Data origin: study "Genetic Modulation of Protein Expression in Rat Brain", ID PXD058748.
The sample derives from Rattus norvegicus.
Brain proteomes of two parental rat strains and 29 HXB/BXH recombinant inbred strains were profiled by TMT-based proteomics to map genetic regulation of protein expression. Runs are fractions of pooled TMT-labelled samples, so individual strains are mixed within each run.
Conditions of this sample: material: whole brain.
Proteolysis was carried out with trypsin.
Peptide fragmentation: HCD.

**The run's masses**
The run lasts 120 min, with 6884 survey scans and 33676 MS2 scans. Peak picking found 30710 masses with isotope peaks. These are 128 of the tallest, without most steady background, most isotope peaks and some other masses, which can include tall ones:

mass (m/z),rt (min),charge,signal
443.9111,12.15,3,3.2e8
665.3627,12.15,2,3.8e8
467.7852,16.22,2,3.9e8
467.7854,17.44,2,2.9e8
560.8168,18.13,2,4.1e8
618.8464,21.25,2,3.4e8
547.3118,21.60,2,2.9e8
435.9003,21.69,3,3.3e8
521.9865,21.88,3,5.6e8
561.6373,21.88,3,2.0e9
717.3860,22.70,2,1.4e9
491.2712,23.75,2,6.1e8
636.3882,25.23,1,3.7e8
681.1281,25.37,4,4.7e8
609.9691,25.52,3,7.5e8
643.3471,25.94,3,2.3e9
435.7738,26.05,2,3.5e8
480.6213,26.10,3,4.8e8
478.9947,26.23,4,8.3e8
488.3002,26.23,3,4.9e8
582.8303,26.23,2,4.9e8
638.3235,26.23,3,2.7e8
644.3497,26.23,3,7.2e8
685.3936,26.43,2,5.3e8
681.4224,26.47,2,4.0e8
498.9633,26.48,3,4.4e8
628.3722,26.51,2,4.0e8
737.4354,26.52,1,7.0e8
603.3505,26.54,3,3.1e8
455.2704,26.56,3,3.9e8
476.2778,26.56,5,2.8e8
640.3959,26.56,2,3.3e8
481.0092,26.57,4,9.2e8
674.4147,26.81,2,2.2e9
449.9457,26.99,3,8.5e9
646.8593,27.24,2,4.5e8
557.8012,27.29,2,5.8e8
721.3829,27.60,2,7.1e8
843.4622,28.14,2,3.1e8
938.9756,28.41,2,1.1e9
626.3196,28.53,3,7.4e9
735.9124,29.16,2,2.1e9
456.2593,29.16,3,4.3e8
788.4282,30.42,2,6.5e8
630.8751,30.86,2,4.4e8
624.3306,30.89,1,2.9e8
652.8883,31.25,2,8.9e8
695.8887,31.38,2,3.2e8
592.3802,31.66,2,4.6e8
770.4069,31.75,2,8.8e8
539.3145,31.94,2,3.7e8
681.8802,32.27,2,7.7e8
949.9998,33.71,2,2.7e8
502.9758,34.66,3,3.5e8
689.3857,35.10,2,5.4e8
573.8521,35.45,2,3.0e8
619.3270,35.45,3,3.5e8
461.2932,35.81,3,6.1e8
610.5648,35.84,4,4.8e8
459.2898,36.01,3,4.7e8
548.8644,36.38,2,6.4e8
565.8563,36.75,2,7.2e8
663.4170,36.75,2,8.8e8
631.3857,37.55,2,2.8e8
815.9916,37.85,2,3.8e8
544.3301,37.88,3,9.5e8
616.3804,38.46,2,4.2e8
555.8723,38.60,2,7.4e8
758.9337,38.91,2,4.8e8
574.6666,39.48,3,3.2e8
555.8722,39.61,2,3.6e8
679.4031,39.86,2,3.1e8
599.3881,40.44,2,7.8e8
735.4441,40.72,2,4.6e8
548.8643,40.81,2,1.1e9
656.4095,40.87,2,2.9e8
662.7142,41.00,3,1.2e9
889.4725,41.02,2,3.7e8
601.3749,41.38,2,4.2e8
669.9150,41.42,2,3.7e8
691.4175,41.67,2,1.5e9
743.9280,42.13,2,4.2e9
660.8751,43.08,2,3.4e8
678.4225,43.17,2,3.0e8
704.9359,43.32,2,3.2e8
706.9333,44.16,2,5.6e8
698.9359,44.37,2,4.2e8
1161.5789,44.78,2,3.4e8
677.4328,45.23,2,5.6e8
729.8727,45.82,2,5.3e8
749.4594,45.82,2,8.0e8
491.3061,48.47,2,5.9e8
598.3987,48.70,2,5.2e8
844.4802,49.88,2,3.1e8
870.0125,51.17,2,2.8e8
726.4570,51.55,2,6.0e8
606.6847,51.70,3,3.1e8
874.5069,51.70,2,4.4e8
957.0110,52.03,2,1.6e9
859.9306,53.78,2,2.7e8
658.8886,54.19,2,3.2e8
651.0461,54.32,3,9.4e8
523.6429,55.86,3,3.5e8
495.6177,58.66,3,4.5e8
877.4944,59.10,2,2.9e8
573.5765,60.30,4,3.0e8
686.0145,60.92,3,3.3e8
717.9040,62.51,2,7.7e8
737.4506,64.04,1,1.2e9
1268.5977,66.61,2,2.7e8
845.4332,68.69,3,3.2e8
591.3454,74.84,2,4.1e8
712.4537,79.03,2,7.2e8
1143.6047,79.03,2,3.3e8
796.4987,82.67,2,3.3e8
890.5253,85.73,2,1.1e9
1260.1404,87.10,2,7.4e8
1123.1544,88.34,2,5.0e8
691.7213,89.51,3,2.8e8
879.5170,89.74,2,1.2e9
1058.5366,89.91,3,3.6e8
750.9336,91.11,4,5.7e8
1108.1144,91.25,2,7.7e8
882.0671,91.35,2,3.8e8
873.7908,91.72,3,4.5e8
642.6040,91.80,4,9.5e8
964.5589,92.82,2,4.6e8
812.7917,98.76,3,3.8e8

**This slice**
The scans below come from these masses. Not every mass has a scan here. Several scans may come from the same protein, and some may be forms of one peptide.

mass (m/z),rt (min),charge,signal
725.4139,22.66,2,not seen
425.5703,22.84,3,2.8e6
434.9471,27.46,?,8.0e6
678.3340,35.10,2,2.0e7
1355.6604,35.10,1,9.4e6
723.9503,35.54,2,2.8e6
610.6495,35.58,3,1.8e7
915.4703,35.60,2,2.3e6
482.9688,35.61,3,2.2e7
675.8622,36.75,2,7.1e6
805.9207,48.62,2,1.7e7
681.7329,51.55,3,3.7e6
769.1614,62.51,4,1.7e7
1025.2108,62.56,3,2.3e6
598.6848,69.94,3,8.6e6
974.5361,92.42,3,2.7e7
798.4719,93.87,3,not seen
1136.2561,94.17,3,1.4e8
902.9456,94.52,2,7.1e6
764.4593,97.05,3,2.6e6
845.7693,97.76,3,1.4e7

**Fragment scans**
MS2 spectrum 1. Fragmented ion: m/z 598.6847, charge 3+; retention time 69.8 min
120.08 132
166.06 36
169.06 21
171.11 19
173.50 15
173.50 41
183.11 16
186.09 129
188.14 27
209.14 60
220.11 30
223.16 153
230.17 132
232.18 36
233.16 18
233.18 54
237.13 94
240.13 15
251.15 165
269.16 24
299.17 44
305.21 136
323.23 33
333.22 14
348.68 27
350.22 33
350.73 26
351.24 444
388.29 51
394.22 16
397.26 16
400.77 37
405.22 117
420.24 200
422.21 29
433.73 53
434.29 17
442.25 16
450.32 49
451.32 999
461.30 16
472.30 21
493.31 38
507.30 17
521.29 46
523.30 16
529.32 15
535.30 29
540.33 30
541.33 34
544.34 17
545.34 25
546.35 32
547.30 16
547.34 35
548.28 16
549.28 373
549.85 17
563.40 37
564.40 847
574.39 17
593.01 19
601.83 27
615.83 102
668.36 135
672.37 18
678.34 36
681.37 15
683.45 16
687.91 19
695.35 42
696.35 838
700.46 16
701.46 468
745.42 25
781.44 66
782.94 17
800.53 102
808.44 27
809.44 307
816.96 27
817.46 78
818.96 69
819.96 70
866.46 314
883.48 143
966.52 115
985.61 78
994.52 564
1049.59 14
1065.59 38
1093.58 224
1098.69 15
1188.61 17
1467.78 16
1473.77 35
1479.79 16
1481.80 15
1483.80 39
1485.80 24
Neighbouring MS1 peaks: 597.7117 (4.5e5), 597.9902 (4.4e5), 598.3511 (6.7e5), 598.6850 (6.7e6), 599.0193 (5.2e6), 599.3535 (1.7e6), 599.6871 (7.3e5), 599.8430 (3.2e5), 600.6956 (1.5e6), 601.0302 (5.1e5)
Fragment annotation:
| m/z | ion |
|---|---|
| 451.32 | y1 +K[+304.2071] |
| 564.40 | y2 +L |
| 701.46 | y3 +H |
| 351.24 | y3(2+) |
| 800.53 | y4 +V |
| 400.77 | y4(2+) |
| 985.61 | y6 +GQ |
| 493.31 | y6(2+) |
| 1098.69 | y7 +L |
| 549.85 | y7(2+) |
| 687.91 | y9(2+) +EF |
| 420.24 | b1 +[+304.2071]-D |
| 549.28 | b2 +E |
| 696.35 | b3 +F |
| 809.44 | b4 +L |
| 866.46 | b5 +G |
| 994.52 | b6 +Q |
| 1093.58 | b7 +V |
| 615.83 | b8(2+) +H |
| 672.37 | b9(2+) +L |
| 434.29 | y1-17 |
| 683.45 | y3-18 |
| 678.34 | b3-18 |
| 521.29 | a2 |
| 668.36 | a3 |
| 781.44 | a4 |
| 966.52 | a6 |
| 1065.59 | a7 |
| 593.01 | p-17(3+) |
| 171.11 | internal LG |
| 186.09 | internal GQ |
| 209.14 | internal VH-28 |
| 223.16 | internal HL-28 |
| 237.13 | internal VH |
| 251.15 | internal HL |
| 299.17 | internal LGQ |
| 350.22 | internal VHL |
| 422.21 | internal GQVH |
| 120.08 | immonium F |
| 305.21 | intact tag |
Proposed sequence: [+304.2071]-DEFLGQVHLK[+304.2071] (confidence 0.99)
Protein: Calpain-5 (Capn5, Q8R4C0)

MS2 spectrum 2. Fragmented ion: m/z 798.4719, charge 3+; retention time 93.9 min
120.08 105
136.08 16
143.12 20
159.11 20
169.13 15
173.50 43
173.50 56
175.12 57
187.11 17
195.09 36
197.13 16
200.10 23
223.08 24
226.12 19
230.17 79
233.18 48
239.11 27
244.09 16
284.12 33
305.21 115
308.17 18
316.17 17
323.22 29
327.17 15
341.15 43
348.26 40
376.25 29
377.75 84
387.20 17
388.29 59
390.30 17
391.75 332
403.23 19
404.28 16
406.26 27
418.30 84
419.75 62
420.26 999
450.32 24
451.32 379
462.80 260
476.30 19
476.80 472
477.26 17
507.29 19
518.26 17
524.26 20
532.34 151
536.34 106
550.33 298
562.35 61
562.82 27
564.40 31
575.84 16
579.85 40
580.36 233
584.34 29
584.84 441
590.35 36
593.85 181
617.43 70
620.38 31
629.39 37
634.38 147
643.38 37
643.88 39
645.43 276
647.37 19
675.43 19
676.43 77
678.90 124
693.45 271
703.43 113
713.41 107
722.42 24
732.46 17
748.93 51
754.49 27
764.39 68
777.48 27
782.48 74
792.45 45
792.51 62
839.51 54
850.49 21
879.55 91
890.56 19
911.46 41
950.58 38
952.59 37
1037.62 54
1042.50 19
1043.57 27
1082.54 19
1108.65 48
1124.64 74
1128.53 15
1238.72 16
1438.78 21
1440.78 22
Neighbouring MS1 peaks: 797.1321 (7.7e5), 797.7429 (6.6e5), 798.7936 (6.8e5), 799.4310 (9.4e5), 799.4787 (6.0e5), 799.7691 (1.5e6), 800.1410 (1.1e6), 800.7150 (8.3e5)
Fragment annotation:
| m/z | ion |
|---|---|
| 451.32 | y1 +K[+304.2071] |
| 580.36 | y2 +E |
| 693.45 | y3 +I |
| 792.51 | y4 +V |
| 879.55 | y5 +S |
| 950.58 | y6 +A |
| 1037.62 | y7 +S |
| 1108.65 | y8 +A |
| 418.30 | b1 +[+304.2071]-I |
| 532.34 | b2 +N |
| 645.43 | b3 +I |
| 782.48 | b4 +H |
| 391.75 | b4(2+) |
| 839.51 | b5 +G |
| 420.26 | b5(2+) |
| 952.59 | b6 +I |
| 476.80 | b6(2+) |
| 550.33 | b7(2+) +F |
| 593.85 | b8(2+) +S |
| 643.38 | b9(2+) +V |
| 678.90 | b10(2+) +A |
| 722.42 | b11(2+) +S |
| 562.35 | y2-18 |
| 675.43 | y3-18 |
| 584.84 | b8-18(2+) |
| 634.38 | b9-18(2+) |
| 713.41 | b11-18(2+) |
| 748.93 | b12-18(2+) |
| 792.45 | b13-18(2+) |
| 390.30 | a1 |
| 617.43 | a3 |
| 754.49 | a4 |
| 159.11 | internal SV-28 |
| 187.11 | internal SV |
| 195.09 | internal HG |
| 308.17 | internal IHG |
| 120.08 | immonium F |
| 305.21 | intact tag |
| 643.88 | b9(2+)+i |
Proposed sequence: [+304.2071]-INIHGIFSVASASVIEK[+304.2071] (confidence 0.99)
Protein: Heat shock 70 kDa protein 4L (Hspa4l, F7F2F3)

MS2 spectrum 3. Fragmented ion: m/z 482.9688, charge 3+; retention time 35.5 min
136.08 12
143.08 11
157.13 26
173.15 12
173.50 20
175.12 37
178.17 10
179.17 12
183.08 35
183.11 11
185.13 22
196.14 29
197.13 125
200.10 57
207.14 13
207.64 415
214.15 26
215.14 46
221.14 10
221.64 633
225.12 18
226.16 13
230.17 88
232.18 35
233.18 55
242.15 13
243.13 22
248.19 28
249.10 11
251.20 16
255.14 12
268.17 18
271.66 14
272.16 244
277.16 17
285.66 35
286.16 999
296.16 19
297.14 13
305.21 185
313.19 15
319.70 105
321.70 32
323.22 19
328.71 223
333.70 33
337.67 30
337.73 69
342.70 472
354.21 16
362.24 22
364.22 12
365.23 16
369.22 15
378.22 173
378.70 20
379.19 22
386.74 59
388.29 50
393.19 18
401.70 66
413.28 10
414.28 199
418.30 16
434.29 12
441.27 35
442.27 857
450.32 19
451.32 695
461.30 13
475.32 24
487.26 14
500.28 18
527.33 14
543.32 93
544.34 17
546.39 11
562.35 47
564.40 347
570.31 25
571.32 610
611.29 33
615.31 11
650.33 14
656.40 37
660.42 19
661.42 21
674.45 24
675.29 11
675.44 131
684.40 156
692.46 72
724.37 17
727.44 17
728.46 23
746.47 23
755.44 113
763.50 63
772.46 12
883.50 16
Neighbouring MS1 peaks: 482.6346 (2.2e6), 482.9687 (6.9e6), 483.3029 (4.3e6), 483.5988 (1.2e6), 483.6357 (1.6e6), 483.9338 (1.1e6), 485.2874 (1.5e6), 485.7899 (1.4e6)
Fragment annotation:
| m/z | ion |
|---|---|
| 451.32 | y1 +K[+304.2071] |
| 226.16 | y1(2+) |
| 564.40 | y2 +L |
| 692.46 | y3 +Q |
| 763.50 | y4 +A |
| 442.27 | b1 +[+304.2071]-H |
| 221.64 | b1(2+) |
| 571.32 | b2 +E |
| 286.16 | b2(2+) |
| 684.40 | b3 +L |
| 342.70 | b3(2+) |
| 755.44 | b4 +A |
| 378.22 | b4(2+) |
| 883.50 | b5 +Q |
| 434.29 | y1-17 |
| 546.39 | y2-18 |
| 674.45 | y3-18 |
| 675.44 | y3-17 |
| 746.47 | y4-17 |
| 277.16 | b2-18(2+) |
| 333.70 | b3-18(2+) |
| 369.22 | b4-18(2+) |
| 414.28 | a1 |
| 543.32 | a2 |
| 656.40 | a3 |
| 727.44 | a4 |
| 157.13 | internal LA-28 |
| 185.13 | internal LA |
| 200.10 | internal AQ |
| 214.15 | internal QL-28 |
| 215.14 | internal EL-28 |
| 225.12 | internal EL-18 |
| 242.15 | internal QL |
| 243.13 | internal EL |
| 313.19 | internal LAQ |
| 305.21 | intact tag |
Proposed sequence: [+304.2071]-HELAQLK[+304.2071] (confidence 0.99)
Protein: Huntingtin-interacting protein 1-related protein (Hip1r, Q99PW9)

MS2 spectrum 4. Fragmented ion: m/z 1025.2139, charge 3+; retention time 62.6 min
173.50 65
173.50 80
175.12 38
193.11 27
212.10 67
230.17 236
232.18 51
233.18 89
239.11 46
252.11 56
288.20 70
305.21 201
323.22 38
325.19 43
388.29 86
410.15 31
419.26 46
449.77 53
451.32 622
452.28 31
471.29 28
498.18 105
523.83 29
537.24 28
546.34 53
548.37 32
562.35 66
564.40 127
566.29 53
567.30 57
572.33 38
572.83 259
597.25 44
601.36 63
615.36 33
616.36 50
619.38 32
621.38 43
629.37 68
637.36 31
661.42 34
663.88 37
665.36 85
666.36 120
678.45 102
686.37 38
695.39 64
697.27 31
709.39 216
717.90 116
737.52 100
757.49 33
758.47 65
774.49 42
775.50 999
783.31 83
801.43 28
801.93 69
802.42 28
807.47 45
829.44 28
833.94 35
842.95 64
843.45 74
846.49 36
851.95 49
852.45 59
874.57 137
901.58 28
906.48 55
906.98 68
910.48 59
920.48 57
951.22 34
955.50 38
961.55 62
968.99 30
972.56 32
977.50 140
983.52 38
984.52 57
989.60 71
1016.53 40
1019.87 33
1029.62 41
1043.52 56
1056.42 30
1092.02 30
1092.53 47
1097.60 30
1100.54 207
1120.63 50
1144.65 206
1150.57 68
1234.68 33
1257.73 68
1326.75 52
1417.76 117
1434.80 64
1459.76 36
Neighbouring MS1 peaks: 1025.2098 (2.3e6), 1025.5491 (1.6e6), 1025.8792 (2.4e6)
Fragment annotation:
| m/z | ion |
|---|---|
| 451.32 | y1 +K[+304.2071] |
| 564.40 | y2 +I |
| 678.45 | y3 +N |
| 775.50 | y4 +P |
| 874.57 | y5 +V |
| 989.60 | y6 +D |
| 1120.63 | y7 +M |
| 1234.68 | y8 +N |
| 686.37 | y9(2+) +H |
| 737.52 | b1 +[+304.2071]-K[+304.2071] |
| 1029.62 | b3 +YE |
| 1144.65 | b4 +D |
| 572.83 | b4(2+) |
| 1257.73 | b5 +I |
| 629.37 | b5(2+) |
| 1417.76 | b6 +C[+57.0215] |
| 709.39 | b6(2+) |
| 801.43 | b8(2+) +PS |
| 851.95 | b9(2+) +T |
| 920.48 | b10(2+) +H |
| 977.50 | b11(2+) +N |
| 1100.54 | b13(2+) +MD |
| 661.42 | y3-17 |
| 757.49 | y4-18 |
| 758.47 | y4-17 |
| 972.56 | y6-17 |
| 842.95 | b9-18(2+) |
| 843.45 | b9-17(2+) |
| 968.99 | b11-17(2+) |
| 1092.02 | b13-17(2+) |
| 212.10 | internal PN |
| 239.11 | internal TH |
| 252.11 | internal HN |
| 325.19 | internal PNI |
| 498.18 | internal HNMD |
| 537.24 | internal PSTHN |
| 305.21 | intact tag |
| 852.45 | b9(2+)+i |
| 1092.53 | b13-17(2+)+i |
Proposed sequence: [+304.2071]-K[+304.2071]YEDIC[+57.0215]PSTHNMDVPNIK[+304.2071] (confidence 0.99)
Protein: Eukaryotic translation initiation factor 5A-1 (Eif5a, Q3T1J1)

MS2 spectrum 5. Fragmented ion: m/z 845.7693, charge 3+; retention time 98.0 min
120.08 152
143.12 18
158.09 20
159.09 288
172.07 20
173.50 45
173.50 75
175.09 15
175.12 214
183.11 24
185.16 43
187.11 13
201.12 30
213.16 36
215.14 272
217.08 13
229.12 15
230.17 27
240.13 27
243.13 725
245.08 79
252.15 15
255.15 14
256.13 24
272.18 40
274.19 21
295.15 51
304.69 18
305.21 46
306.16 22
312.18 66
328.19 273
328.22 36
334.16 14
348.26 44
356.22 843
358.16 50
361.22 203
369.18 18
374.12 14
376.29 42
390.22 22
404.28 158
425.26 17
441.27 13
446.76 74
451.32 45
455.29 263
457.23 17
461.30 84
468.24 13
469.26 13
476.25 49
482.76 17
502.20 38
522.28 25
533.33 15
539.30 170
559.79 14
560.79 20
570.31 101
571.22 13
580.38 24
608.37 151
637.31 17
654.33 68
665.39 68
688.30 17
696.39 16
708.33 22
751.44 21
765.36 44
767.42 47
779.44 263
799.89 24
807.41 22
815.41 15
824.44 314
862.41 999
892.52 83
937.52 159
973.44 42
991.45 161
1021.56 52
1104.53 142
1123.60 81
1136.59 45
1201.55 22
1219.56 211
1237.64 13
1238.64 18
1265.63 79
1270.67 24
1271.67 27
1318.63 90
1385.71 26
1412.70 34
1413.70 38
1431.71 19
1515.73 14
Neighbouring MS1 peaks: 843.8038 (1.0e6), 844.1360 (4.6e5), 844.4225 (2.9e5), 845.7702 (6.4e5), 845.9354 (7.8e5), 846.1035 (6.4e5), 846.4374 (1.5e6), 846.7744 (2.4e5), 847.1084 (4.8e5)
Fragment annotation:
| m/z | ion |
|---|---|
| 175.12 | y1 +R |
| 312.18 | y2 +H |
| 425.26 | y3 +I |
| 539.30 | y4 +N |
| 654.33 | y5 +D |
| 767.42 | y6 +L |
| 824.44 | y7 +G |
| 937.52 | y8 +L |
| 469.26 | y8(2+) |
| 1123.60 | y9 +W |
| 1270.67 | y10 +F |
| 404.28 | b1 +[+304.2071]-V |
| 461.30 | b2 +G |
| 608.37 | b3 +F |
| 665.39 | b4 +G |
| 779.44 | b5 +N |
| 892.52 | b6 +L |
| 1021.56 | b7 +E |
| 1136.59 | b8 +D |
| 1265.63 | b9 +E |
| 1412.70 | b10 +F |
| 158.09 | y1-17 |
| 295.15 | y2-17 |
| 522.28 | y4-17 |
| 637.31 | y5-17 |
| 807.41 | y7-17 |
| 376.29 | a1 |
| 580.38 | a3 |
| 751.44 | a5 |
| 1237.64 | a9 |
| 358.16 | internal LED |
| 374.12 | internal EDE |
| 120.08 | immonium F |
| 159.09 | immonium W |
| 305.21 | intact tag |
| 1238.64 | a9+i |
| 1271.67 | y10+i |
| 1413.70 | b10+i |
Proposed sequence: [+304.2071]-VGFGNLEDEFWLGLDNIHR (confidence 0.99)
Protein: Tenascin-R (Tnr, F1LQ63)

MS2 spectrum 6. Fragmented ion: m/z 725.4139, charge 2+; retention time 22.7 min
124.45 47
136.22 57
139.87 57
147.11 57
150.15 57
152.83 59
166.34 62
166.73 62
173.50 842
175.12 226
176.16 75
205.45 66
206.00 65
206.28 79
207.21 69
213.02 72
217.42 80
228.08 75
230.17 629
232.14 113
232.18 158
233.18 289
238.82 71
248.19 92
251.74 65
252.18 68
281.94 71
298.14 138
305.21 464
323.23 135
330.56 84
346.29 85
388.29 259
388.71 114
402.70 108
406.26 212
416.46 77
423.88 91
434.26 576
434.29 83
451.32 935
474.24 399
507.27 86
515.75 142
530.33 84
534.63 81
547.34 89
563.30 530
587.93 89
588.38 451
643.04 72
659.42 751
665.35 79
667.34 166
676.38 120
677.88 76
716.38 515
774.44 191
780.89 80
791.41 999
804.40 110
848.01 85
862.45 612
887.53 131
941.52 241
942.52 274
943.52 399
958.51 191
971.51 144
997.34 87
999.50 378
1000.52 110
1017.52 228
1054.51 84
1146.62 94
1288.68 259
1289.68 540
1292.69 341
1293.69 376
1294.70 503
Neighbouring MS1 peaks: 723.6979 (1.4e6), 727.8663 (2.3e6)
Fragment annotation:
| m/z | ion |
|---|---|
| 451.32 | y1 +K[+304.2071] |
| 588.38 | y2 +H |
| 659.42 | y3 +A |
| 774.44 | y4 +D |
| 887.53 | y5 +I |
| 434.26 | b1 +[+304.2071]-E |
| 563.30 | b2 +E |
| 676.38 | b3 +I |
| 791.41 | b4 +D |
| 862.45 | b5 +A |
| 999.50 | b6 +H |
| 434.29 | y1-17 |
| 406.26 | a1 |
| 971.51 | a6 |
| 305.21 | intact tag |
Proposed sequence: [+304.2071]-EEIDAHK[+304.2071] (confidence 0.99)
Protein: Spectrin beta chain (LOC314251, A6HCB4)

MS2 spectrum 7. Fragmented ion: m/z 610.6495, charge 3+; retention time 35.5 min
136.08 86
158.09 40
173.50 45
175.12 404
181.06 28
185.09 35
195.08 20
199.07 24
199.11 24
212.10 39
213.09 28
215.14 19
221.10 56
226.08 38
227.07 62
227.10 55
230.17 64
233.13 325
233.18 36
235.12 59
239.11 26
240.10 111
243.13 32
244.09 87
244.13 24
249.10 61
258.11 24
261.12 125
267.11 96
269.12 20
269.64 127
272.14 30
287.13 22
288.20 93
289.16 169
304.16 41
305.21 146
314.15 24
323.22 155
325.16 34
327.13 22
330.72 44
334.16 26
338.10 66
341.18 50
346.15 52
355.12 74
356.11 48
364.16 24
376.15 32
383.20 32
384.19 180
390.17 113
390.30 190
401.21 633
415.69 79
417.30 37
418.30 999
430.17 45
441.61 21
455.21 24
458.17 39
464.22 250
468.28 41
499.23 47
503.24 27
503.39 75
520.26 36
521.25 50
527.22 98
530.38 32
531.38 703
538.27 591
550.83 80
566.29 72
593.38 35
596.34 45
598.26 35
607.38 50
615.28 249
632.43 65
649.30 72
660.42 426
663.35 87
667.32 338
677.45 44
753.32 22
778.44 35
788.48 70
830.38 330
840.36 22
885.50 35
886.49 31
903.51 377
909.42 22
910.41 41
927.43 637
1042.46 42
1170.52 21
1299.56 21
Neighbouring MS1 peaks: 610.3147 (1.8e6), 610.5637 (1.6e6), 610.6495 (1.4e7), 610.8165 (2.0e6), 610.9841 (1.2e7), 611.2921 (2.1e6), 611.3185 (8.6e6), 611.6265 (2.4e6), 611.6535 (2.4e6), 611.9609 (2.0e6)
Fragment annotation:
| m/z | ion |
|---|---|
| 175.12 | y1 +R |
| 304.16 | y2 +E |
| 401.21 | y3 +P |
| 538.27 | y4 +H |
| 269.64 | y4(2+) |
| 667.32 | y5 +E |
| 334.16 | y5(2+) |
| 830.38 | y6 +Y |
| 415.69 | y6(2+) |
| 927.43 | y7 +P |
| 464.22 | y7(2+) |
| 1042.46 | y8 +D |
| 1170.52 | y9 +Q |
| 1299.56 | y10 +E |
| 418.30 | b1 +[+304.2071]-L |
| 531.38 | b2 +I |
| 660.42 | b3 +E |
| 788.48 | b4 +Q |
| 903.51 | b5 +D |
| 158.09 | y1-17 |
| 287.13 | y2-17 |
| 383.20 | y3-18 |
| 384.19 | y3-17 |
| 520.26 | y4-18 |
| 521.25 | y4-17 |
| 649.30 | y5-18 |
| 325.16 | y5-18(2+) |
| 909.42 | y7-18 |
| 910.41 | y7-17 |
| 455.21 | y7-18(2+) |
| 885.50 | b5-18 |
| 886.49 | b5-17 |
| 390.30 | a1 |
| 503.39 | a2 |
| 632.43 | a3 |
| 185.09 | internal DP-28 |
| 199.11 | internal PE-28 |
| 213.09 | internal DP |
| 215.14 | internal IE-28 |
| 227.10 | internal PE |
| 233.13 | internal PY-28 |
| 235.12 | internal HP |
| 239.11 | internal EH-28 |
| 240.10 | internal EQ-18 |
| 243.13 | internal IE |
| 244.09 | internal QD |
| 249.10 | internal EH-18 |
| 258.11 | internal EQ |
| 261.12 | internal PY |
| 267.11 | internal EH |
| 346.15 | internal EHP-18 |
| 364.16 | internal EHP |
| 376.15 | internal DPY |
| 390.17 | internal PYE |
| 430.17 | internal YEH |
| 527.22 | internal PYEH |
| 753.32 | internal PYEHPE |
| 136.08 | immonium Y |
| 305.21 | intact tag |
Proposed sequence: [+304.2071]-LIEQDPYEHPER (confidence 0.99)
Protein: Tyrosine-protein phosphatase non-receptor type 23 (Ptpn23, O88902)

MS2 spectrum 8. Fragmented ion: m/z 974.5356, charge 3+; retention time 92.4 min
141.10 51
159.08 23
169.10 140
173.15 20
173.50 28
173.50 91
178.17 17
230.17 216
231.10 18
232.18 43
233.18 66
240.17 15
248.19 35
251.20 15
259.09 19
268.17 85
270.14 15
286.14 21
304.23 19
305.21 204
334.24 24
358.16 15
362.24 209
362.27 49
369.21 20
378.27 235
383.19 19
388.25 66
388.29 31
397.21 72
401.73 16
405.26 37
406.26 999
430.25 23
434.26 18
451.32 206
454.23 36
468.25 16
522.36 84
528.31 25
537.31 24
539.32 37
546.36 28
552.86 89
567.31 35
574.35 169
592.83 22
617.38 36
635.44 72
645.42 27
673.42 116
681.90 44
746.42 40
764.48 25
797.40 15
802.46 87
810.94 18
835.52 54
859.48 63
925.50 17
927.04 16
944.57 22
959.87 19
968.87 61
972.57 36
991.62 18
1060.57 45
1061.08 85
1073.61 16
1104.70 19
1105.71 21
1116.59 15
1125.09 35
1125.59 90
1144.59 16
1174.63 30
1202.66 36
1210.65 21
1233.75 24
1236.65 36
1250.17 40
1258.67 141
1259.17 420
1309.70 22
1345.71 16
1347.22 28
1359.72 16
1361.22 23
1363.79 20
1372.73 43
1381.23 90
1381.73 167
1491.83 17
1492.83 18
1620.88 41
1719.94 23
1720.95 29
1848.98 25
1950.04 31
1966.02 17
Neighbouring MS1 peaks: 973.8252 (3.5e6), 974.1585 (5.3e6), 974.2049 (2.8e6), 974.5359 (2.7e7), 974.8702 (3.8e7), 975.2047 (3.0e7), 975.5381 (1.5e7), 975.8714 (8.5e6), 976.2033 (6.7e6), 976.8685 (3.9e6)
Fragment annotation:
| m/z | ion |
|---|---|
| 451.32 | y1 +K[+304.2071] |
| 522.36 | y2 +A |
| 635.44 | y3 +L |
| 764.48 | y4 +E |
| 835.52 | y5 +A |
| 991.62 | y6 +R |
| 1104.70 | y7 +L |
| 552.86 | y7(2+) |
| 1233.75 | y8 +E |
| 617.38 | y8(2+) |
| 681.90 | y9(2+) +E |
| 1491.83 | y10 +E |
| 746.42 | y10(2+) |
| 1620.88 | y11 +E |
| 810.94 | y11(2+) |
| 1719.94 | y12 +V |
| 1848.98 | y13 +E |
| 1950.04 | y14 +T |
| 1060.57 | y16(2+) +GL |
| 1125.09 | y17(2+) +E |
| 1174.63 | y18(2+) +V |
| 1258.67 | y20(2+) +PA |
| 406.26 | b1 +[+304.2071]-T |
| 574.35 | b3 +PA |
| 673.42 | b4 +V |
| 802.46 | b5 +E |
| 859.48 | b6 +G |
| 972.57 | b7 +L |
| 1073.61 | b8 +T |
| 1202.66 | b9 +E |
| 1250.17 | y20-17(2+) |
| 378.27 | a1 |
| 546.36 | a3 |
| 645.42 | a4 |
| 944.57 | a7 |
| 968.87 | p-17(3+) |
| 141.10 | internal PA-28 |
| 169.10 | internal PA |
| 231.10 | internal TE |
| 259.09 | internal EE |
| 268.17 | internal PAV |
| 286.14 | internal VEG |
| 358.16 | internal EVE |
| 397.21 | internal PAVE |
| 454.23 | internal PAVEG |
| 567.31 | internal PAVEGL |
| 305.21 | intact tag |
| 1061.08 | y16(2+)+i |
| 1105.71 | y7+i |
| 1125.59 | y17(2+)+i |
| 1492.83 | y10+i |
| 1720.95 | y12+i |
Proposed sequence: [+304.2071]-TPAVEGLTEVEEEELRAELAK[+304.2071] (confidence 0.99)
Protein: Tumor protein D54 (Tpd52l2, Q6PCT3)

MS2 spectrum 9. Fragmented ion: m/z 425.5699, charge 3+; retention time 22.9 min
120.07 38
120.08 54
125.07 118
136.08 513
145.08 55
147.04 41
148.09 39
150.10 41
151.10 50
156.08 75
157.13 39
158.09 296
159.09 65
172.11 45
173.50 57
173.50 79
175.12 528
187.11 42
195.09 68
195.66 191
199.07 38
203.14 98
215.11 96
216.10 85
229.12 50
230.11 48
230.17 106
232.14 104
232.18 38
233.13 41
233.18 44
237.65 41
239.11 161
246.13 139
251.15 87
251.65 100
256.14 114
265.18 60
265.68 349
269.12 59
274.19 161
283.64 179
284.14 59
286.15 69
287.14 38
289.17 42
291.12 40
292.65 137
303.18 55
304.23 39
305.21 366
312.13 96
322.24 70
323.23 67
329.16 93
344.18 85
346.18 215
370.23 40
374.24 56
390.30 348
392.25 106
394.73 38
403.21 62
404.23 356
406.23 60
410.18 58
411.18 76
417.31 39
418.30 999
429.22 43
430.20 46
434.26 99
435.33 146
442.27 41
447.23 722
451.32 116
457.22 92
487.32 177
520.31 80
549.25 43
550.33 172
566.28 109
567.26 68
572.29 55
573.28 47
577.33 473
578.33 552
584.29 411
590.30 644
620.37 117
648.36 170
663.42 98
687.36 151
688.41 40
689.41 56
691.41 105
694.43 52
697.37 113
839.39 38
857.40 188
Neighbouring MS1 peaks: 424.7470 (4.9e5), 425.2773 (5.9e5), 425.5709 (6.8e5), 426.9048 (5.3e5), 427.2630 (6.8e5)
Fragment annotation:
| m/z | ion |
|---|---|
| 175.12 | y1 +R |
| 232.14 | y2 +G |
| 346.18 | y3 +N |
| 447.23 | y4 +T |
| 584.29 | y5 +H |
| 292.65 | y5(2+) |
| 697.37 | y6 +I |
| 233.13 | y6(3+) |
| 857.40 | y7 +C[+57.0215] |
| 418.30 | b1 +[+304.2071]-I |
| 578.33 | b2 +C[+57.0215] |
| 691.41 | b3 +I |
| 158.09 | y1-17 |
| 215.11 | y2-17 |
| 329.16 | y3-17 |
| 429.22 | y4-18 |
| 430.20 | y4-17 |
| 566.28 | y5-18 |
| 567.26 | y5-17 |
| 283.64 | y5-18(2+) |
| 284.14 | y5-17(2+) |
| 839.39 | y7-18 |
| 390.30 | a1 |
| 550.33 | a2 |
| 663.42 | a3 |
| 216.10 | internal TN |
| 239.11 | internal HT |
| 251.15 | internal IH |
| 410.18 | internal HTNG |
| 411.18 | internal C[+57.0215]IH |
| 305.21 | intact tag |
Proposed sequence: [+304.2071]-IC[+57.0215]IHTNGR (confidence 0.99)
Protein: Cathepsin B (Ctsb, P00787)

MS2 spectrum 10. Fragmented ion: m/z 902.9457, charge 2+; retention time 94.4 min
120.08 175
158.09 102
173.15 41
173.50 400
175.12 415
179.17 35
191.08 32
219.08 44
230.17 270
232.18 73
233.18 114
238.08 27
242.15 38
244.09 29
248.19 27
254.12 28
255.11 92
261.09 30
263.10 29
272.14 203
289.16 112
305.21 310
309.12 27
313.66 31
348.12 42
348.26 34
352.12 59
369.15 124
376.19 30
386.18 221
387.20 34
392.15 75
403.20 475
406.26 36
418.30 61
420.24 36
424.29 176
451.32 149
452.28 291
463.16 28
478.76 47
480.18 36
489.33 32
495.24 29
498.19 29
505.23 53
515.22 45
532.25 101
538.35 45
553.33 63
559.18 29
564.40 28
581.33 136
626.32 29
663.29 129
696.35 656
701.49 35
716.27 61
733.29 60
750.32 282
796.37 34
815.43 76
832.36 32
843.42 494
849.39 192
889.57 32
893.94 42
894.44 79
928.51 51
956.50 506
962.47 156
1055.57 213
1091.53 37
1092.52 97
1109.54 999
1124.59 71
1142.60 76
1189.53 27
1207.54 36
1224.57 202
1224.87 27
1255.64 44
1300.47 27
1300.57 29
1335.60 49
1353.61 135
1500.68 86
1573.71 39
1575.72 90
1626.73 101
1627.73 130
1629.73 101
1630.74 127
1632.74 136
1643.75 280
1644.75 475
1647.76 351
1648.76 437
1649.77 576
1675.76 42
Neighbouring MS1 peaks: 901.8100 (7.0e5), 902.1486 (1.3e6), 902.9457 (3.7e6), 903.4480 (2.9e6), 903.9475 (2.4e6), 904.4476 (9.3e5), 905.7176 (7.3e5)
Fragment annotation:
| m/z | ion |
|---|---|
| 175.12 | y1 +R |
| 289.16 | y2 +N |
| 403.20 | y3 +N |
| 532.25 | y4 +E |
| 663.29 | y5 +M |
| 750.32 | y6 +S |
| 849.39 | y7 +V |
| 962.47 | y8 +L |
| 1109.54 | y9 +F |
| 1224.57 | y10 +D |
| 1353.61 | y11 +E |
| 452.28 | b1 +[+304.2071]-F |
| 581.33 | b2 +E |
| 696.35 | b3 +D |
| 843.42 | b4 +F |
| 956.50 | b5 +L |
| 1055.57 | b6 +V |
| 1142.60 | b7 +S |
| 158.09 | y1-17 |
| 272.14 | y2-17 |
| 386.18 | y3-17 |
| 515.22 | y4-17 |
| 733.29 | y6-17 |
| 832.36 | y7-17 |
| 1091.53 | y9-18 |
| 1092.52 | y9-17 |
| 1207.54 | y10-17 |
| 1335.60 | y11-18 |
| 1124.59 | b7-18 |
| 1255.64 | b8-18 |
| 424.29 | a1 |
| 553.33 | a2 |
| 815.43 | a4 |
| 928.51 | a5 |
| 893.94 | p-18(2+) |
| 894.44 | p-17(2+) |
| 191.08 | internal SM-28 |
| 219.08 | internal SM |
| 244.09 | internal EN |
| 261.09 | internal ME |
| 263.10 | internal DF |
| 348.12 | internal SME |
| 376.19 | internal DFL |
| 392.15 | internal EDF |
| 505.23 | internal EDFL |
| 120.08 | immonium F |
| 305.21 | intact tag |
Proposed sequence: [+304.2071]-FEDFLVSMENNR (confidence 0.99)
Protein: Spectrin beta chain (LOC314251, A6HCB4)

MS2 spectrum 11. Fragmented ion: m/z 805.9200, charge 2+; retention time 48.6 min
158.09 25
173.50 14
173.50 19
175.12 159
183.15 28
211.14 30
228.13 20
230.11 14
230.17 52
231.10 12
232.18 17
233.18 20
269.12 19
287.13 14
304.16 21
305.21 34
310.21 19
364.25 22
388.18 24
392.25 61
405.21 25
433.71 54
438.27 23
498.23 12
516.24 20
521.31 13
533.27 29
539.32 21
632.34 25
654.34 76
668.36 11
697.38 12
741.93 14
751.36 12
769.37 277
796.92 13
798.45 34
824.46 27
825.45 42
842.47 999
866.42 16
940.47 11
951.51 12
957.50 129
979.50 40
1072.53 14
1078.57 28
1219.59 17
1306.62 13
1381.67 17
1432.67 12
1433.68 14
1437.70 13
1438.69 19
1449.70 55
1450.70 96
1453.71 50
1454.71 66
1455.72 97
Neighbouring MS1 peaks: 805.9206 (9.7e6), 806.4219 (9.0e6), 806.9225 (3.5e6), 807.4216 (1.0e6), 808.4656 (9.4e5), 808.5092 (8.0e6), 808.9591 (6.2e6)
Fragment annotation:
| m/z | ion |
|---|---|
| 175.12 | y1 +R |
| 304.16 | y2 +E |
| 405.21 | y3 +T |
| 533.27 | y4 +Q |
| 632.34 | y5 +V |
| 842.47 | y7 +PI |
| 957.50 | y8 +D |
| 1072.53 | y9 +D |
| 1219.59 | y10 +F |
| 392.25 | b1 +[+304.2071]-S |
| 539.32 | b2 +F |
| 654.34 | b3 +D |
| 769.37 | b4 +D |
| 866.42 | b5 +P |
| 979.50 | b6 +I |
| 1078.57 | b7 +V |
| 158.09 | y1-17 |
| 287.13 | y2-17 |
| 388.18 | y3-17 |
| 516.24 | y4-17 |
| 824.46 | y7-18 |
| 825.45 | y7-17 |
| 940.47 | y8-17 |
| 521.31 | b2-18 |
| 751.36 | b4-18 |
| 364.25 | a1 |
| 951.51 | a6 |
| 796.92 | p-18(2+) |
| 183.15 | internal PI-28 |
| 211.14 | internal PI |
| 228.13 | internal VQ |
| 230.11 | internal QT |
| 231.10 | internal TE |
| 310.21 | internal PIV |
| 438.27 | internal PIVQ |
| 668.36 | internal PIVQTE |
| 305.21 | intact tag |
Proposed sequence: [+304.2071]-SFDDPIVQTER (confidence 0.99)
Protein: Heat shock 70 kDa protein 4L (Hspa4l, F7F2F3)

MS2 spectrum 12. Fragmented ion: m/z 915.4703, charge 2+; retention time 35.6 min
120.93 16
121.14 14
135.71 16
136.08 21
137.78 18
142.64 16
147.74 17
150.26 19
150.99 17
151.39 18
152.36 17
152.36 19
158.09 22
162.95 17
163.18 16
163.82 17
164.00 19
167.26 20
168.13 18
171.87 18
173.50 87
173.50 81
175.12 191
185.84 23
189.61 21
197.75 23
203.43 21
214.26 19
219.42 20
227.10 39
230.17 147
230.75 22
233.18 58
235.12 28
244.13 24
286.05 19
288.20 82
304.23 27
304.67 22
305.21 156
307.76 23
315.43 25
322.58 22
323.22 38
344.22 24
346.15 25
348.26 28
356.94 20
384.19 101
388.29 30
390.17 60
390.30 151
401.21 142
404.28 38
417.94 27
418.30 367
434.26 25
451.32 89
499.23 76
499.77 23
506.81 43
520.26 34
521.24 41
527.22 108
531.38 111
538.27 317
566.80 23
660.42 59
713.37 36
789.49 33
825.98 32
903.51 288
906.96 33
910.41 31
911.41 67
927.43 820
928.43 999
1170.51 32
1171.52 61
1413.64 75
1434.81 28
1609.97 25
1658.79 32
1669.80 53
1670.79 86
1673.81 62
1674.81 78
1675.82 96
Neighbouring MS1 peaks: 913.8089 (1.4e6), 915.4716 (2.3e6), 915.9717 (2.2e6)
Same neutral mass as scan 7, at another charge and at about the same time. The peaks in common include scan 7's b2, b3, b5, y1, y3, y4, y7 and y9.
Fragment annotation:
| m/z | ion |
|---|---|
| 175.12 | y1 +R |
| 401.21 | y3 +PE |
| 538.27 | y4 +H |
| 927.43 | y7 +PYE |
| 1170.51 | y9 +QD |
| 418.30 | b1 +[+304.2071]-L |
| 531.38 | b2 +I |
| 660.42 | b3 +E |
| 903.51 | b5 +QD |
| 158.09 | y1-17 |
| 384.19 | y3-17 |
| 520.26 | y4-18 |
| 521.24 | y4-17 |
| 910.41 | y7-17 |
| 390.30 | a1 |
| 906.96 | p-17(2+) |
| 227.10 | internal PE |
| 235.12 | internal HP |
| 390.17 | internal PYE |
| 527.22 | internal PYEH |
| 136.08 | immonium Y |
| 305.21 | intact tag |
Proposed sequence: [+304.2071]-LIEQDPYEHPER (confidence 0.99)
Protein: Tyrosine-protein phosphatase non-receptor type 23 (Ptpn23, O88902)

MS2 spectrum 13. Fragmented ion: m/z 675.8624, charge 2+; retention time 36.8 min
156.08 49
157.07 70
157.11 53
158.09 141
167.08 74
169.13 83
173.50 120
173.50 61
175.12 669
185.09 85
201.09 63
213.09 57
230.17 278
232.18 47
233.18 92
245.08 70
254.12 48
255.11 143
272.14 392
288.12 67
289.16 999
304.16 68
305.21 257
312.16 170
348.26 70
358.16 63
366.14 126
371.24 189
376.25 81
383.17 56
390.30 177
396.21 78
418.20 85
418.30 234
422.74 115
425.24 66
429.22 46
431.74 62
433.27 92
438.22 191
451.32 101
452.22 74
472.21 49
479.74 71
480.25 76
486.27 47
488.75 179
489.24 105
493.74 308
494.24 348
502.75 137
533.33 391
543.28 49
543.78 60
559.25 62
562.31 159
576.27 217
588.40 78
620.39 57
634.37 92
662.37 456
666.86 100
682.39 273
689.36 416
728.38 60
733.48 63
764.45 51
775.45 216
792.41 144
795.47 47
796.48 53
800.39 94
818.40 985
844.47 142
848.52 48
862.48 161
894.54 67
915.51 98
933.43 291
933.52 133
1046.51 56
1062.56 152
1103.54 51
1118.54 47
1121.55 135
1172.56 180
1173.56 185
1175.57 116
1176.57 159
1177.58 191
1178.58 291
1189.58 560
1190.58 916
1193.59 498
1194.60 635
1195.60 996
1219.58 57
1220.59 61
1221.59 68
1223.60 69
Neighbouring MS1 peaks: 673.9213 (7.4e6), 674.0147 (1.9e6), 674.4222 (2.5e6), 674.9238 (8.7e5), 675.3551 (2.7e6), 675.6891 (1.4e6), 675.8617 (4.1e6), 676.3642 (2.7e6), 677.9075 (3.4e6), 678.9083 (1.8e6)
Fragment annotation:
| m/z | ion |
|---|---|
| 175.12 | y1 +R |
| 289.16 | y2 +N |
| 418.20 | y3 +E |
| 489.24 | y4 +A |
| 576.27 | y5 +S |
| 689.36 | y6 +L |
| 818.40 | y7 +E |
| 933.43 | y8 +D |
| 418.30 | b1 +[+304.2071]-L |
| 533.33 | b2 +D |
| 662.37 | b3 +E |
| 775.45 | b4 +L |
| 862.48 | b5 +S |
| 933.52 | b6 +A |
| 1062.56 | b7 +E |
| 157.11 | y1-18 |
| 158.09 | y1-17 |
| 272.14 | y2-17 |
| 472.21 | y4-17 |
| 559.25 | y5-17 |
| 800.39 | y7-18 |
| 844.47 | b5-18 |
| 915.51 | b6-18 |
| 390.30 | a1 |
| 634.37 | a3 |
| 666.86 | p-18(2+) |
| 288.12 | internal SAE |
| 358.16 | internal DEL |
| 305.21 | intact tag |
Proposed sequence: [+304.2071]-LDELSAENR (confidence 0.99)
Protein: IQ motif and SEC7 domain-containing protein 3 (Iqsec3, Q76M68)

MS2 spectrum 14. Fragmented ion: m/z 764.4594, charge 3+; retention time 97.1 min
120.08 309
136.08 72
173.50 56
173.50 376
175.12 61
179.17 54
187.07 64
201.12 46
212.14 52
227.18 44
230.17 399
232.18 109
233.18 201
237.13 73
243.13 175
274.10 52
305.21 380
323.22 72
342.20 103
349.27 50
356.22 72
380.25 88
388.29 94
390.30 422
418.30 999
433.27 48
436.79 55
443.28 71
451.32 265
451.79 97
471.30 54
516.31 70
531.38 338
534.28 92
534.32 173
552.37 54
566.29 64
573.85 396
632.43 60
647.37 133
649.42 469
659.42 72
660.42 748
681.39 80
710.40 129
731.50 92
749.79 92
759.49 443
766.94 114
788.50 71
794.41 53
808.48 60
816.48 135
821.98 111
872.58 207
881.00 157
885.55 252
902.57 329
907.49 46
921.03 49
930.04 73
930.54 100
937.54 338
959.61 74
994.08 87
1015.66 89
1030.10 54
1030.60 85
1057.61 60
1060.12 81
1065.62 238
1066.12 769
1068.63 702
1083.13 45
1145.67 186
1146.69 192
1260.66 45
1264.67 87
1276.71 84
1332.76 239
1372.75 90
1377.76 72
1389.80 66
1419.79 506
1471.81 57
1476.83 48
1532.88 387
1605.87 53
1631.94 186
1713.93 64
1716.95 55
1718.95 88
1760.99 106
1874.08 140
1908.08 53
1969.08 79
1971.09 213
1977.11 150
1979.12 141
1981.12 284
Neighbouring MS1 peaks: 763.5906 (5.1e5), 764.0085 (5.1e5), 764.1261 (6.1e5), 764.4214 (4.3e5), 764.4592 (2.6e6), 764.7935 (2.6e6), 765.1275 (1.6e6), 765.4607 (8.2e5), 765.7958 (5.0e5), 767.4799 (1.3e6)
Fragment annotation:
| m/z | ion |
|---|---|
| 451.32 | y1 +K[+304.2071] |
| 552.37 | y2 +T |
| 649.42 | y3 +P |
| 902.57 | y5 +PR |
| 451.79 | y5(2+) |
| 1015.66 | y6 +L |
| 1146.69 | y7 +M |
| 573.85 | y7(2+) |
| 1332.76 | y9 +GE |
| 1419.79 | y10 +S |
| 710.40 | y10(2+) |
| 1532.88 | y11 +L |
| 766.94 | y11(2+) |
| 1631.94 | y12 +V |
| 816.48 | y12(2+) |
| 1760.99 | y13 +E |
| 881.00 | y13(2+) |
| 1874.08 | y14 +L |
| 937.54 | y14(2+) |
| 418.30 | b1 +[+304.2071]-L |
| 531.38 | b2 +L |
| 660.42 | b3 +E |
| 759.49 | b4 +V |
| 872.58 | b5 +L |
| 959.61 | b6 +S |
| 1145.67 | b8 +GE |
| 1276.71 | b9 +M |
| 1389.80 | b10 +L |
| 821.98 | b12(2+) +PR |
| 921.03 | b14(2+) +PT |
| 788.50 | y4-17 |
| 885.55 | y5-17 |
| 443.28 | y5-17(2+) |
| 390.30 | a1 |
| 632.43 | a3 |
| 731.50 | a4 |
| 187.07 | internal GE |
| 201.12 | internal LS |
| 243.13 | internal LE |
| 274.10 | internal SGE |
| 342.20 | internal LEV |
| 305.21 | intact tag |
Proposed sequence: [+304.2071]-LLEVLSGEMLPRPTK[+304.2071] (confidence 0.99)
Protein: Spectrin beta chain (LOC314251, A6HCB4)

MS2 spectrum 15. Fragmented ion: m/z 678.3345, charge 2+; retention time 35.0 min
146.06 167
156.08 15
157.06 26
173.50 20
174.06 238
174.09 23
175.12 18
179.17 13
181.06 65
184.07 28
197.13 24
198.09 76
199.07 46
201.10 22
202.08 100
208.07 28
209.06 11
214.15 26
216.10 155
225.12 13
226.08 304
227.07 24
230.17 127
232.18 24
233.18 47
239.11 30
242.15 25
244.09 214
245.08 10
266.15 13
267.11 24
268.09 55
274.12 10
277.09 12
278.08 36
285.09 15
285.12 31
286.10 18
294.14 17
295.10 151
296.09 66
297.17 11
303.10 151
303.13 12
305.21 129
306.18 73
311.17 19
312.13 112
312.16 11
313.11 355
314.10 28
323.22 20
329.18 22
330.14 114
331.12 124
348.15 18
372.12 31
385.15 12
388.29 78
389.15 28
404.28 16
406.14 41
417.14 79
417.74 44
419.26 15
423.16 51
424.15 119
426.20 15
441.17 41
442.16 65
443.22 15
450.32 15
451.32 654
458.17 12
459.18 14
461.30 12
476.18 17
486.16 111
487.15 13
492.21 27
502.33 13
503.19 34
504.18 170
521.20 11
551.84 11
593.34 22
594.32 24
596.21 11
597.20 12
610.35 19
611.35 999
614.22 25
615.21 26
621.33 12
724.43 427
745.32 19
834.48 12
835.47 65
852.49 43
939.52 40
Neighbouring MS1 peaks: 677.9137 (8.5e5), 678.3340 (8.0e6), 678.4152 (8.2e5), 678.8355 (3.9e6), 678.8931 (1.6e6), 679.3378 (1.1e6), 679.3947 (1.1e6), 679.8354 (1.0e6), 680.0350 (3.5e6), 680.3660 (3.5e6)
Fragment annotation:
| m/z | ion |
|---|---|
| 451.32 | y1 +K[+304.2071] |
| 611.35 | y2 +C[+57.0215] |
| 724.43 | y3 +L |
| 852.49 | y4 +Q |
| 939.52 | y5 +S |
| 174.06 | b1 +[+42.0106]-M |
| 303.10 | b2 +E |
| 417.14 | b3 +N |
| 504.18 | b4 +S |
| 745.32 | b6 +QL |
| 593.34 | y2-18 |
| 594.32 | y2-17 |
| 834.48 | y4-18 |
| 835.47 | y4-17 |
| 285.09 | b2-18 |
| 486.16 | b4-18 |
| 487.15 | b4-17 |
| 614.22 | b5-18 |
| 615.21 | b5-17 |
| 146.06 | a1 |
| 389.15 | a3 |
| 476.18 | a4 |
| 174.09 | internal NS-28 |
| 184.07 | internal NS-18 |
| 198.09 | internal SQ-18 |
| 202.08 | internal NS |
| 214.15 | internal QL-28 |
| 216.10 | internal SQ |
| 226.08 | internal EN-18 |
| 242.15 | internal QL |
| 244.09 | internal EN |
| 274.12 | internal LC[+57.0215] |
| 311.17 | internal SQL-18 |
| 312.13 | internal NSQ-18 |
| 313.11 | internal ENS-18 |
| 329.18 | internal SQL |
| 330.14 | internal NSQ |
| 331.12 | internal ENS |
| 443.22 | internal NSQL |
| 459.18 | internal ENSQ |
| 305.21 | intact tag |
Proposed sequence: [+42.0106]-MENSQLC[+57.0215]K[+304.2071] (confidence 0.99)
Protein: Heterogeneous nuclear ribonucleoprotein A0 (Hnrnpa0, A0ABK0LU98)

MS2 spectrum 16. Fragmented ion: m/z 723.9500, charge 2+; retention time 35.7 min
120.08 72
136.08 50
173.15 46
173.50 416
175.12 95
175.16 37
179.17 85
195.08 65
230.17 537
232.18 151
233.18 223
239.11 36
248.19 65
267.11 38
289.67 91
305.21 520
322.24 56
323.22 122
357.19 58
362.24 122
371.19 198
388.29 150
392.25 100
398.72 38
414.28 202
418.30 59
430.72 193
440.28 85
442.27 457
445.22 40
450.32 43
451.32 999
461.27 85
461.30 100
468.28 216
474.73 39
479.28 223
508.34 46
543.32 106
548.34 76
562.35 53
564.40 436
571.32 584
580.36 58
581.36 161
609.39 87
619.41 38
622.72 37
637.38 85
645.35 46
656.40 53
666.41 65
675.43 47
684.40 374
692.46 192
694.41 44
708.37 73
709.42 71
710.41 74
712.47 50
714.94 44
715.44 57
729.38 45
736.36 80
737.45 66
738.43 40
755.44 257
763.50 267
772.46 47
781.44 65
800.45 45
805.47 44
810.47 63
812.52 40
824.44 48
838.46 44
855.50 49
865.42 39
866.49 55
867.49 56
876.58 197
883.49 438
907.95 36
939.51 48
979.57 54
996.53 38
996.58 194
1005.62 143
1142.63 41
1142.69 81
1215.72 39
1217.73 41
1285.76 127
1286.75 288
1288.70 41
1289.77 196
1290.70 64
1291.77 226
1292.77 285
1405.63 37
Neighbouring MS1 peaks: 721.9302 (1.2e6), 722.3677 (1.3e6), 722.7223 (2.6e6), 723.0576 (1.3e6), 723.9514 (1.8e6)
The same neutral mass as scan 3, at another charge and at about the same time. Recurring here: scan 3's b2, b3, b4, b5, y1, y2, y3 and y4.
Fragment annotation:
| m/z | ion |
|---|---|
| 451.32 | y1 +K[+304.2071] |
| 564.40 | y2 +L |
| 692.46 | y3 +Q |
| 763.50 | y4 +A |
| 876.58 | y5 +L |
| 1005.62 | y6 +E |
| 442.27 | b1 +[+304.2071]-H |
| 571.32 | b2 +E |
| 684.40 | b3 +L |
| 755.44 | b4 +A |
| 883.49 | b5 +Q |
| 996.58 | b6 +L |
| 675.43 | y3-17 |
| 414.28 | a1 |
| 543.32 | a2 |
| 656.40 | a3 |
| 855.50 | a5 |
| 714.94 | p-18(2+) |
| 305.21 | intact tag |
| 715.44 | p-18(2+)+i |
Proposed sequence: [+304.2071]-HELAQLK[+304.2071] (confidence 0.99)
Protein: Huntingtin-interacting protein 1-related protein (Hip1r, Q99PW9)

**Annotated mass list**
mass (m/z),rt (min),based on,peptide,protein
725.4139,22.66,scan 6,[+304.2071]-EEIDAHK[+304.2071],Spectrin beta chain (A6HCB4)
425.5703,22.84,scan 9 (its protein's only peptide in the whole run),[+304.2071]-IC[+57.0215]IHTNGR,Ctsb (rests on one peptide)
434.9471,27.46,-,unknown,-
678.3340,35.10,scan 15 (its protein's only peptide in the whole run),[+42.0106]-MENSQLC[+57.0215]K[+304.2071],Hnrnpa0 (rests on one peptide)
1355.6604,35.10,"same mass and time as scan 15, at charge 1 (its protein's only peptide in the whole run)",[+42.0106]-MENSQLC[+57.0215]K[+304.2071],Hnrnpa0 (rests on one peptide)
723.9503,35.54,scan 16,[+304.2071]-HELAQLK[+304.2071],Hip1r
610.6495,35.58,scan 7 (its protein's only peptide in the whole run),[+304.2071]-LIEQDPYEHPER,Ptpn23 (rests on one peptide)
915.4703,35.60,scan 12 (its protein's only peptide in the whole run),[+304.2071]-LIEQDPYEHPER,Ptpn23 (rests on one peptide)
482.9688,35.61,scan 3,[+304.2071]-HELAQLK[+304.2071],Hip1r
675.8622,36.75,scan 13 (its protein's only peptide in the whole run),[+304.2071]-LDELSAENR,Iqsec3 (rests on one peptide)
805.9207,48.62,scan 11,[+304.2071]-SFDDPIVQTER,Hspa4l
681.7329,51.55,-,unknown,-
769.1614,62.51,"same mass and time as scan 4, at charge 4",[+304.2071]-K[+304.2071]YEDIC[+57.0215]PSTHNMDVPNIK[+304.2071],Eif5a
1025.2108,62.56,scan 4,[+304.2071]-K[+304.2071]YEDIC[+57.0215]PSTHNMDVPNIK[+304.2071],Eif5a
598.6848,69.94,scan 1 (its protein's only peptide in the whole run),[+304.2071]-DEFLGQVHLK[+304.2071],Capn5 (rests on one peptide)
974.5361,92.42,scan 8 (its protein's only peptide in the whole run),[+304.2071]-TPAVEGLTEVEEEELRAELAK[+304.2071],Tpd52l2 (rests on one peptide)
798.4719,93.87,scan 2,[+304.2071]-INIHGIFSVASASVIEK[+304.2071],Hspa4l
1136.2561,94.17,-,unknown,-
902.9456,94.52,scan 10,[+304.2071]-FEDFLVSMENNR,Spectrin beta chain (A6HCB4)
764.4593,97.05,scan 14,[+304.2071]-LLEVLSGEMLPRPTK[+304.2071],Spectrin beta chain (A6HCB4)
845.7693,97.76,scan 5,[+304.2071]-VGFGNLEDEFWLGLDNIHR,Tnr

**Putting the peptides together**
- Scans 2 and 11: 2 peptides of Heat shock 70 kDa protein 4L (Hspa4l, F7F2F3). These scans cover residues 253-263 and 663-679 of its 1017 residues.
- Scans 6, 10 and 14: 3 peptides of Spectrin beta chain (LOC314251, A6HCB4). These scans cover residues 91-105, 1108-1114 and 1210-1221 of its 2347 residues.